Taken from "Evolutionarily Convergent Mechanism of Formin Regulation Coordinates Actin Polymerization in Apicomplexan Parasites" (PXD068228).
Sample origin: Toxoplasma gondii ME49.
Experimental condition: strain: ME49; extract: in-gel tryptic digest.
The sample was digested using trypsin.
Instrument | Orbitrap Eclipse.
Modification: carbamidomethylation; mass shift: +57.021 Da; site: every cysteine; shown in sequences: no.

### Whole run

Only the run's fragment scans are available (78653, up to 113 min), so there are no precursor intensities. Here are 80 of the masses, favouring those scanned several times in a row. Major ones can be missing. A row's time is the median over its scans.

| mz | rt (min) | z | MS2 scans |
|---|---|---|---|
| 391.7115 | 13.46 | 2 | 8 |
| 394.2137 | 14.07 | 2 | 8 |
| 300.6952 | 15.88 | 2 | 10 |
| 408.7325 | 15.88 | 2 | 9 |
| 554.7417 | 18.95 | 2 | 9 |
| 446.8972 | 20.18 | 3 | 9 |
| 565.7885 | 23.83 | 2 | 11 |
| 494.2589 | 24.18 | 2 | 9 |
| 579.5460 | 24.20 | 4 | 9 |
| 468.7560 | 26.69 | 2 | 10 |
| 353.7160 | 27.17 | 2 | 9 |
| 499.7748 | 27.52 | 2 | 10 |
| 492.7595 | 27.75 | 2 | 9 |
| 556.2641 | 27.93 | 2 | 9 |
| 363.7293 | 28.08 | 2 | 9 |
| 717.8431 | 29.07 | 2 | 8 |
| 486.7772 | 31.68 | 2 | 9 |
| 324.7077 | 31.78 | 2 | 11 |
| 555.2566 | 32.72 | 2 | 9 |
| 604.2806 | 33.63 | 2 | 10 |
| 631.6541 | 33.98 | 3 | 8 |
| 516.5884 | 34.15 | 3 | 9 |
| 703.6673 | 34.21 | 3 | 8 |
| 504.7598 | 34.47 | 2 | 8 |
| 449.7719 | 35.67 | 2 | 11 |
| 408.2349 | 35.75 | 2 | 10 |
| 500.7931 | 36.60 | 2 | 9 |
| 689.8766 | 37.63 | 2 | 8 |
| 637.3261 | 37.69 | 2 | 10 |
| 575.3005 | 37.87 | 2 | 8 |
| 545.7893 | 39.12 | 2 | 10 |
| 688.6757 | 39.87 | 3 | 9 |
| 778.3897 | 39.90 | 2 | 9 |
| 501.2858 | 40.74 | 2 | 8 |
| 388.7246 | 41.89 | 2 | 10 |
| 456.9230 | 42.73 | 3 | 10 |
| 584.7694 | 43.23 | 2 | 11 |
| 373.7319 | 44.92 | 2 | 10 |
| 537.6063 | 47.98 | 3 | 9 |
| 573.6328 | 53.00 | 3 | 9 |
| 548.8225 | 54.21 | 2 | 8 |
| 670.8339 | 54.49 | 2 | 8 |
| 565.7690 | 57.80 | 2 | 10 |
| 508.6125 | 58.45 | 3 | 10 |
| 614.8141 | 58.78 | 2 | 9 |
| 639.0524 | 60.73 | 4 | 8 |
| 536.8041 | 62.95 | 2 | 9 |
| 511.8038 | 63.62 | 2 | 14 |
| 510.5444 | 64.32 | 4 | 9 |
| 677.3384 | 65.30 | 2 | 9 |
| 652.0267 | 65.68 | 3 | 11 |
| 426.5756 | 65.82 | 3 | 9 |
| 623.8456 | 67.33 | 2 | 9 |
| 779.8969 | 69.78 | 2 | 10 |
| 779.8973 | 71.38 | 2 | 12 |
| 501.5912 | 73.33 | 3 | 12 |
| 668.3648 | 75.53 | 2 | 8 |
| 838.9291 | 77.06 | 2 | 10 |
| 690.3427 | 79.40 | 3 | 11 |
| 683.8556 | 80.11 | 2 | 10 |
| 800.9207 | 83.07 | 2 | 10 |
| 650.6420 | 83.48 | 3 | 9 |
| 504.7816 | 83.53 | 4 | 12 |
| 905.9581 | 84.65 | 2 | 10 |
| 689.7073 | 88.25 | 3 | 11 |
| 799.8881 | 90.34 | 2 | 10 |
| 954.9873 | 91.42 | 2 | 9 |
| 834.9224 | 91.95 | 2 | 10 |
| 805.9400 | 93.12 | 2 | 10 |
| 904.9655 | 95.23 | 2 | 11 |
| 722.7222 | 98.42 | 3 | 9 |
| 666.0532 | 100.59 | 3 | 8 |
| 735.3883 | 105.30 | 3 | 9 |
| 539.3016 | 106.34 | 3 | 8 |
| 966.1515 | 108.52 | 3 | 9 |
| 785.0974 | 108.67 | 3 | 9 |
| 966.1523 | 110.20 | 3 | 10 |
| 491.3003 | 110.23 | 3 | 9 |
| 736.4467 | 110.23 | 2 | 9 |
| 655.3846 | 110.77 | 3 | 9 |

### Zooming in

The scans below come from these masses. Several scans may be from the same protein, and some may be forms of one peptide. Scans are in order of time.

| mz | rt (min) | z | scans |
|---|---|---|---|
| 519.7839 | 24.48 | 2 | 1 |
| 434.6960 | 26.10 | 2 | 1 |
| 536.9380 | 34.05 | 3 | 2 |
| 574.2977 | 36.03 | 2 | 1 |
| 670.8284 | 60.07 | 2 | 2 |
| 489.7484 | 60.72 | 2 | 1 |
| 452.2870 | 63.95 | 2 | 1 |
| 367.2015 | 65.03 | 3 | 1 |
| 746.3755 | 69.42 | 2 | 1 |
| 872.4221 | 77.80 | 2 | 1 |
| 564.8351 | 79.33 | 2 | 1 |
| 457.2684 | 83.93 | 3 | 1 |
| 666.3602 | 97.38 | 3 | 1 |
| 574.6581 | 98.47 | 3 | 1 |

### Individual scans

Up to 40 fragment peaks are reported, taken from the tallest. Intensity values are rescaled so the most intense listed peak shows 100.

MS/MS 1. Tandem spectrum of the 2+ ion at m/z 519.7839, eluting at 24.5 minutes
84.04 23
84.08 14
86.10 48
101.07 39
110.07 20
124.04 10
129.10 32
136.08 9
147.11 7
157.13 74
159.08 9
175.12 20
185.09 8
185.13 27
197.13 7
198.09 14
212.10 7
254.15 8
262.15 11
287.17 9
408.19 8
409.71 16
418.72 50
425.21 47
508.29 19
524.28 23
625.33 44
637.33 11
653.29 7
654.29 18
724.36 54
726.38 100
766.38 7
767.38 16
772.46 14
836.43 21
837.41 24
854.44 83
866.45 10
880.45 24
Best hit: ALQTTVYSR
Probability correct: 0.99
Identified fragments:
175.12: y1 +R
262.15: y2 +S
425.21: y3 +Y
524.28: y4 +V
625.33: y5 +T
726.38: y6 +T
854.44: y7 +Q
185.13: b2 +AL
408.19: y3-NH3
836.43: y7-H2O
837.41: y7-NH3
418.72: y7-H2O++
157.13: a2
84.04: immonium Q-NH3
86.10: immonium L/I
101.07: immonium Q
136.08: immonium Y

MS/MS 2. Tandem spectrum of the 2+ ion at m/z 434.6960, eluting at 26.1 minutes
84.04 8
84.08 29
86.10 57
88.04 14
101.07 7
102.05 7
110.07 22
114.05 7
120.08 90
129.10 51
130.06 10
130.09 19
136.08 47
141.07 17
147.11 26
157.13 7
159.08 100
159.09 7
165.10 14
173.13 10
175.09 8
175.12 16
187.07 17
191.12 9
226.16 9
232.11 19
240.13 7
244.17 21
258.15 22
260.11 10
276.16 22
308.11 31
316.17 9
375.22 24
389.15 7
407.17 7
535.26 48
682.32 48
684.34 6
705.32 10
Best hit: DAFCVEK
Probability correct: 0.99
Identified fragments:
147.11: y1 +K
276.16: y2 +E
375.22: y3 +V
535.26: y4 +C
682.32: y5 +F
187.07: b2 +DA
129.10: y1-H2O
130.09: y1-NH3
258.15: y2-H2O
88.04: a1
159.08: a2
232.11: internal CV-CO
260.11: internal CV
308.11: internal FC
389.15: internal CVE
407.17: internal FCV
84.04: immonium E-H2O
84.08: immonium K-NH3
102.05: immonium E
120.08: immonium F

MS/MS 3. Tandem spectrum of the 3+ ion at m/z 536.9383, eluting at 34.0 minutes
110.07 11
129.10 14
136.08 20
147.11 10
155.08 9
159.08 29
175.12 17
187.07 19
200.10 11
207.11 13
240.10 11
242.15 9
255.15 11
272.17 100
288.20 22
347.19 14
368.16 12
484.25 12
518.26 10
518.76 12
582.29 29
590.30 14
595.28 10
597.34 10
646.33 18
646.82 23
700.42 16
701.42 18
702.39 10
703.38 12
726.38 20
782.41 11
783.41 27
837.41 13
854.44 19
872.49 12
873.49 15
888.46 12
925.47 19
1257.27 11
Best hit: DALQQQAQELHAEK
Probability correct: 0.99
Identified fragments:
147.11: y1 +K
347.19: y3 +AE
484.25: y4 +H
597.34: y5 +L
726.38: y6 +E
854.44: y7 +Q
925.47: y8 +A
187.07: b2 +DA
129.10: y1-H2O
837.41: y7-NH3
518.26: y9-H2O++
518.76: y9-NH3++
582.29: y10-H2O++
646.33: y11-H2O++
646.82: y11-NH3++
159.08: a2
110.07: immonium H

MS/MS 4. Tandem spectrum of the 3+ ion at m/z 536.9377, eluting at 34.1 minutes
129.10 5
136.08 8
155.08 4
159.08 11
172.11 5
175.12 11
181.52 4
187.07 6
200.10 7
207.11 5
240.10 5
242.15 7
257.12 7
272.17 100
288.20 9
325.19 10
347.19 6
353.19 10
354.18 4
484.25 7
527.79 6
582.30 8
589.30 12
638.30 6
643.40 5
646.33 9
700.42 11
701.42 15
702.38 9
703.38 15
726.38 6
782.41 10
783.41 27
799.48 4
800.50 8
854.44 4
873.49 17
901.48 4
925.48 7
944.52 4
The same precursor as scan 3 and at about the same time. The peaks in common include scan 3's b2, y3, y4, y6, y7 and y8.
Best hit: DALQQQAQELHAEK
Probability correct: 0.90
Identified fragments:
347.19: y3 +AEK
484.25: y4 +H
726.38: y6 +EL
854.44: y7 +Q
925.48: y8 +A
187.07: b2 +DA
129.10: y1-H2O
582.30: y10-H2O++
646.33: y11-H2O++
159.08: a2

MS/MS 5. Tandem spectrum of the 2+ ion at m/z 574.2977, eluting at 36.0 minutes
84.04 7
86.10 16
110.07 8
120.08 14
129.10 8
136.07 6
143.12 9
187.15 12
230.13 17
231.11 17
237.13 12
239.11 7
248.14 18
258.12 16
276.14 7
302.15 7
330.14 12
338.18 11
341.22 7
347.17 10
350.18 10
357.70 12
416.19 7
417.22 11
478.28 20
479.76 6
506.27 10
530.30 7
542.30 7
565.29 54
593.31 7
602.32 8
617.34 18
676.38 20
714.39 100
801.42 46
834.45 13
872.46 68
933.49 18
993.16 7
Best hit: QFASPSLGNAR
Probability correct: 0.99
Identified fragments:
417.22: y4
530.30: y5 +L
617.34: y6 +S
714.39: y7 +P
357.70: y7++
801.42: y8 +S
872.46: y9 +A
276.14: b2 +QF
347.17: b3 +A
258.12: b2-H2O
330.14: b3-NH3
416.19: b4-H2O
248.14: a2
565.29: parent-H2O++
84.04: immonium Q-NH3
86.10: immonium L/I
120.08: immonium F
Likely also present: VHTPALGAAGGAM(ox)GPGVASTPPPHK/4 at m/z 574.30, with b2 237.13, b3 338.18, y4 478.28, b5 506.27, b7 676.38, y8 834.45

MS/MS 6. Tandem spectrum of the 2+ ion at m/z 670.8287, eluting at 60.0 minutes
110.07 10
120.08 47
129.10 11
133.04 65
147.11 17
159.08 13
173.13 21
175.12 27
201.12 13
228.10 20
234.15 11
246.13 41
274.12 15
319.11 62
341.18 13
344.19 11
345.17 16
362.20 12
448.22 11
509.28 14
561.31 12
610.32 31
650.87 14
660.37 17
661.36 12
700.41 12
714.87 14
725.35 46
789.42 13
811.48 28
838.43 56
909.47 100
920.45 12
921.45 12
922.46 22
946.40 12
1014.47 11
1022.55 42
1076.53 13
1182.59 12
Best hit: SACLALDTFQSK
Probability correct: 0.99
Identified fragments:
147.11: y1 +K
234.15: y2 +S
362.20: y3 +Q
509.28: y4 +F
610.32: y5 +T
725.35: y6 +D
838.43: y7 +L
909.47: y8 +A
1022.55: y9 +L
1182.59: y10 +C
159.08: b2 +SA
319.11: b3 +C
129.10: y1-H2O
344.19: y3-H2O
246.13: internal CL-CO
274.12: internal CL
120.08: immonium F
133.04: immonium C(cam)

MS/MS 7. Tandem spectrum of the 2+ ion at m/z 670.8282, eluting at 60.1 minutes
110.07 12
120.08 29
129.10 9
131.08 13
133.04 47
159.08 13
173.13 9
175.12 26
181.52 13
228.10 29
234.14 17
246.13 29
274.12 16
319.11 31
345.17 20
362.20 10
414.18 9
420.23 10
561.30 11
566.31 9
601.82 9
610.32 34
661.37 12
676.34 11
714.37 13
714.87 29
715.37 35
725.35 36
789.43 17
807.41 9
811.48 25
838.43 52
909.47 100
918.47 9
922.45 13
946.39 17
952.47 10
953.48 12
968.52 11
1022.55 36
The same precursor as scan 6 and at about the same time. Recurring here: scan 6's b3, y2, y3, y5, y6, y7, y8 and y9.
Best hit: SACLALDTFQSK
Probability correct: 0.99
Identified fragments:
234.14: y2 +SK
362.20: y3 +Q
610.32: y5 +TF
725.35: y6 +D
838.43: y7 +L
909.47: y8 +A
1022.55: y9 +L
159.08: b2 +SA
319.11: b3 +C
129.10: y1-H2O
414.18: b4-H2O
131.08: a2
246.13: internal CL-CO
274.12: internal CL
120.08: immonium F
133.04: immonium C(cam)

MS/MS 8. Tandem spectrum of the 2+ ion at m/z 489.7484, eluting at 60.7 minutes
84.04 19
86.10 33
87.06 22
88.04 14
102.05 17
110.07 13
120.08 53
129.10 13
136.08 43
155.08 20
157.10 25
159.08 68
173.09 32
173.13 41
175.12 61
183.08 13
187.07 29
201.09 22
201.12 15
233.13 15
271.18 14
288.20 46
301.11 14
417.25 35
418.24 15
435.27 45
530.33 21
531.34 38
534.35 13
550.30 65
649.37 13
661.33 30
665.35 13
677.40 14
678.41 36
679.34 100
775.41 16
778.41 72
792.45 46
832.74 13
Best hit: EAVEDFLR
Probability correct: 0.99
Identified fragments:
175.12: y1 +R
288.20: y2 +L
435.27: y3 +F
550.30: y4 +D
679.34: y5 +E
778.41: y6 +V
201.09: b2 +EA
271.18: y2-NH3
418.24: y3-NH3
661.33: y5-H2O
183.08: b2-H2O
102.05: a1
173.09: a2
84.04: immonium E-H2O
86.10: immonium L/I
88.04: immonium D
120.08: immonium F

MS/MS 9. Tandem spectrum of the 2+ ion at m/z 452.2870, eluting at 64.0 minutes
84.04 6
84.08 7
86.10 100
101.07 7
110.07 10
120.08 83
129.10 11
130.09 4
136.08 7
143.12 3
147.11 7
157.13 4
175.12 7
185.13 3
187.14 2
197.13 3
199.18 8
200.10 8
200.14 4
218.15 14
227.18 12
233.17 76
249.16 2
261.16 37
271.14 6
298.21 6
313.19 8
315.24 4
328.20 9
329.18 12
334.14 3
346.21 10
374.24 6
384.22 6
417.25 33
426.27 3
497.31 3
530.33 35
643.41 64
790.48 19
Best hit: LFLLAQAK
Probability correct: 0.99
Identified fragments:
147.11: y1 +K
218.15: y2 +A
346.21: y3 +Q
417.25: y4 +A
530.33: y5 +L
643.41: y6 +L
790.48: y7 +F
261.16: b2 +LF
374.24: b3 +L
129.10: y1-H2O
130.09: y1-NH3
200.14: y2-H2O
328.20: y3-H2O
329.18: y3-NH3
233.17: a2
157.13: internal LA-CO
185.13: internal LA
199.18: internal LL-CO
200.10: internal AQ
227.18: internal LL
271.14: internal AQA
298.21: internal LLA
313.19: internal LAQ
384.22: internal LAQA
426.27: internal LLAQ
84.04: immonium Q-NH3
84.08: immonium K-NH3
86.10: immonium L/I
101.07: immonium Q
120.08: immonium F

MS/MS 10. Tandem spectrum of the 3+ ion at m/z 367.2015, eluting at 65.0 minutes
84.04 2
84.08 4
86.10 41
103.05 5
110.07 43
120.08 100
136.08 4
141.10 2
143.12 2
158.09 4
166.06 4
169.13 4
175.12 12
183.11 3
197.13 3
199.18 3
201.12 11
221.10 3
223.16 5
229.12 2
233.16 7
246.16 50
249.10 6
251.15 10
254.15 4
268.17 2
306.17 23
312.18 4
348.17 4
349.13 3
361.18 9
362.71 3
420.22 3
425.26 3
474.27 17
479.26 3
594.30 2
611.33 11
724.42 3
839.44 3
Best hit: FLDLHLDAR
Probability correct: 0.99
Identified fragments:
175.12: y1 +R
246.16: y2 +A
361.18: y3 +D
474.27: y4 +L
611.33: y5 +H
306.17: y5++
724.42: y6 +L
362.71: y6++
839.44: y7 +D
420.22: y7++
158.09: y1-NH3
229.12: y4-NH3++
594.30: y5-NH3
233.16: a2
223.16: internal LH-CO
251.15: internal LH
479.26: internal LDLH
86.10: immonium L/I
110.07: immonium H
120.08: immonium F

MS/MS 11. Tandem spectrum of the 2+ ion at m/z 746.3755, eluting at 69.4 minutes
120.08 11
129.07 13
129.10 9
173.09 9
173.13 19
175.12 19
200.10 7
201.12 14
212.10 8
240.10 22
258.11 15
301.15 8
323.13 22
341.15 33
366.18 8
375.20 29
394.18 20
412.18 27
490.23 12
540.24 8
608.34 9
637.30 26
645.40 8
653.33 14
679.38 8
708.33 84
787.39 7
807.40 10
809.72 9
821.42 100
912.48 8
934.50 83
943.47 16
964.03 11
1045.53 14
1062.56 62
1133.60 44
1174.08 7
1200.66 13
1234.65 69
Best hit: EQTAQLLAFDAER
Probability correct: 0.99
Identified fragments:
175.12: y1 +R
375.20: y3 +AE
490.23: y4 +D
637.30: y5 +F
708.33: y6 +A
821.42: y7 +L
934.50: y8 +L
1062.56: y9 +Q
1133.60: y10 +A
1234.65: y11 +T
258.11: b2 +EQ
1045.53: y9-NH3
240.10: b2-H2O
341.15: b3-H2O
412.18: b4-H2O
540.24: b5-H2O
653.33: b6-H2O
173.09: internal TA
200.10: internal AQ
301.15: internal QTA
120.08: immonium F

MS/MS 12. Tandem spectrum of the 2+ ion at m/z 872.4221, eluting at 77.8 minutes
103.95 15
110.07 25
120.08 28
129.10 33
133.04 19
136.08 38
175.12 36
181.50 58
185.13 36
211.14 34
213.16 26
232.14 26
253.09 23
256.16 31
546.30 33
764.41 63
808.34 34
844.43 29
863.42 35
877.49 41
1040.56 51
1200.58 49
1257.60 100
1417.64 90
Best hit: IAAACGCYLAFAAAASR
Probability correct: 0.99
Identified fragments:
175.12: y1 +R
546.30: y6
764.41: y8 +AF
877.49: y9 +L
1040.56: y10 +Y
1200.58: y11 +C
1257.60: y12 +G
1417.64: y13 +C
185.13: b2 +IA
256.16: b3 +A
863.42: parent-H2O++
120.08: immonium F
133.04: immonium C(cam)
136.08: immonium Y

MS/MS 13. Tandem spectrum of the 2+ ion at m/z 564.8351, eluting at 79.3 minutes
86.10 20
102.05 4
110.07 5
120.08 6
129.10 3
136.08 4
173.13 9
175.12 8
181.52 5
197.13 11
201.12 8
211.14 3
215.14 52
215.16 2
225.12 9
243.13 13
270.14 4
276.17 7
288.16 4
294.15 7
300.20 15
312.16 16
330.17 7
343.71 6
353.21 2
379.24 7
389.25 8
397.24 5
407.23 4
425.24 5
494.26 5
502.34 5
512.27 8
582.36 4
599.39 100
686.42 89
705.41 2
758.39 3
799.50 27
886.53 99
Best hit: ELSLSPLLTR
Probability correct: 0.99
Identified fragments:
175.12: y1 +R
276.17: y2 +T
389.25: y3 +L
502.34: y4 +L
599.39: y5 +P
300.20: y5++
686.42: y6 +S
343.71: y6++
799.50: y7 +L
886.53: y8 +S
243.13: b2 +EL
330.17: b3 +S
582.36: y5-NH3
225.12: b2-H2O
312.16: b3-H2O
425.24: b4-H2O
512.27: b5-H2O
102.05: a1
215.14: a2
173.13: internal LS-CO
201.12: internal LS
211.14: internal PL
270.14: internal SLS-H2O
288.16: internal SLS
86.10: immonium L/I

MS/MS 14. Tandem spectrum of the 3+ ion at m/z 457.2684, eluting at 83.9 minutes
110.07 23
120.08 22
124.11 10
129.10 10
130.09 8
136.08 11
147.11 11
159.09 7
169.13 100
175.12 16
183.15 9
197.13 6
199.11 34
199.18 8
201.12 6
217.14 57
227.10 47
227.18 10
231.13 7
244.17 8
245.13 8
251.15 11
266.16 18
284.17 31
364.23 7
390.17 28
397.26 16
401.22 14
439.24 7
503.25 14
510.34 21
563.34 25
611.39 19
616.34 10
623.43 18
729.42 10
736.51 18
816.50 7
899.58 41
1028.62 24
Best hit: LMPEYLLLLHK
Probability correct: 0.99
Identified fragments:
147.11: y1 +K
284.17: y2 +H
397.26: y3 +L
510.34: y4 +L
623.43: y5 +L
736.51: y6 +L
899.58: y7 +Y
1028.62: y8 +E
563.34: y9++ +P
245.13: b2 +LM
129.10: y1-H2O
130.09: y1-NH3
266.16: y2-H2O
217.14: a2
199.11: internal PE-CO
199.18: internal LL-CO
227.10: internal PE
227.18: internal LL
251.15: internal LH
364.23: internal LLH
390.17: internal PEY
503.25: internal PEYL
616.34: internal PEYLL
729.42: internal PEYLLL
110.07: immonium H
136.08: immonium Y

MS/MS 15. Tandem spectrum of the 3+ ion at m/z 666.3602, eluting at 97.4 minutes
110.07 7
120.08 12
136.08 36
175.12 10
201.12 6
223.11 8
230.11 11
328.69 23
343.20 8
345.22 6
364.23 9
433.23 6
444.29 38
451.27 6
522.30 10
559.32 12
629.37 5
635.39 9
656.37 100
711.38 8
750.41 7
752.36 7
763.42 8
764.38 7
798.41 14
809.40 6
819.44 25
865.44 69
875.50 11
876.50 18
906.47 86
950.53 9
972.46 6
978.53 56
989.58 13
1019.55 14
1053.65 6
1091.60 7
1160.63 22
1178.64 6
Best hit: ILHSALDDLLSYPDVGLR
Probability correct: 0.99
Identified fragments:
175.12: y1 +R
345.22: y3 +GL
444.29: y4 +V
559.32: y5 +D
656.37: y6 +P
328.69: y6++
819.44: y7 +Y
906.47: y8 +S
1019.55: y9 +L
364.23: b3 +ILH
451.27: b4 +S
522.30: b5 +A
635.39: b6 +L
750.41: b7 +D
865.44: b8 +D
433.23: b8++
978.53: b9 +L
1091.60: b10 +L
1178.64: b11 +S
1160.63: b11-H2O
950.53: a9
201.12: internal LS
110.07: immonium H
136.08: immonium Y

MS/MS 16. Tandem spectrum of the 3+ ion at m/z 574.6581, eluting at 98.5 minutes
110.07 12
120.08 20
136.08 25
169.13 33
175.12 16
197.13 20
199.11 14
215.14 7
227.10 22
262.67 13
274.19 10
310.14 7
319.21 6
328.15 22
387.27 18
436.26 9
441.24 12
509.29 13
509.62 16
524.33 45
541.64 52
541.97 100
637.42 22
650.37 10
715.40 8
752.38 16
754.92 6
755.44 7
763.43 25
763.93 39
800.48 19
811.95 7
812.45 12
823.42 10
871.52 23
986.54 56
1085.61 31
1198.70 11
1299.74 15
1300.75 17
Best hit: VPPETLVDAYLHLVR
Probability correct: 0.99
Identified fragments:
175.12: y1 +R
274.19: y2 +V
387.27: y3 +L
524.33: y4 +H
262.67: y4++
637.42: y5 +L
319.21: y5++
800.48: y6 +Y
871.52: y7 +A
436.26: y7++
986.54: y8 +D
1085.61: y9 +V
1198.70: y10 +L
1299.74: y11 +T
650.37: y11++
763.43: y13++ +PE
509.29: y13+++
811.95: y14++ +P
541.64: y14+++
197.13: b2 +VP
169.13: a2
199.11: internal PE-CO
215.14: internal TL
227.10: internal PE
310.14: internal PET-H2O
328.15: internal PET
441.24: internal PETL
110.07: immonium H
136.08: immonium Y
509.62: y13+++ 13C
541.97: y14+++ 13C
763.93: y13++ 13C
812.45: y14++ 13C
1300.75: y11 13C

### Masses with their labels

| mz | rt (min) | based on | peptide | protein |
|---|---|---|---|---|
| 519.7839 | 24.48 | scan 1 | ALQTTVYSR | Uncharacterized protein (S8F418) |
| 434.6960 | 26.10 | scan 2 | DAFCVEK | Uncharacterized protein (S8F418) |
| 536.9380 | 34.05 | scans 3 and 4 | DALQQQAQELHAEK | Uncharacterized protein (S8F418) |
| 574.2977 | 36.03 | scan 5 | QFASPSLGNAR | Uncharacterized protein (S8F418) |
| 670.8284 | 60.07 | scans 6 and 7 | SACLALDTFQSK | Uncharacterized protein (S8F418) |
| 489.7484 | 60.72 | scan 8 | EAVEDFLR | Uncharacterized protein (S8F418) |
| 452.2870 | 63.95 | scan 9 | LFLLAQAK | Uncharacterized protein (S8F418) |
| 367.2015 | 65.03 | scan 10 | FLDLHLDAR | Uncharacterized protein (S8F418) |
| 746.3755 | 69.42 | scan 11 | EQTAQLLAFDAER | Uncharacterized protein (S8F418) |
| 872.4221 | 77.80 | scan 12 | IAAACGCYLAFAAAASR | Uncharacterized protein (S8F418) |
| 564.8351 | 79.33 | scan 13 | ELSLSPLLTR | Uncharacterized protein (S8F418) |
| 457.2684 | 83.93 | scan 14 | LMPEYLLLLHK | Uncharacterized protein (S8F418) |
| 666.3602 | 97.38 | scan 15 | ILHSALDDLLSYPDVGLR | Uncharacterized protein (S8F418) |
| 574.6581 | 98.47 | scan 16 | VPPETLVDAYLHLVR | Uncharacterized protein (S8F418) |

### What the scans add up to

- Scans 1, 2, 3, 4, 5, 6, 7, 8, 9, 10, 11, 12, 13, 14, 15 and 16: 14 peptides of Uncharacterized protein (TGME49_258970, S8F418). These scans cover residues 2237-2245, 2416-2435, 2460-2481, 2500-2510, 2621-2628, 2674-2682, 2766-2782, 2789-2806, 2812-2822, 2828-2837, 2888-2902 and 3014-3025 of its 3039 residues.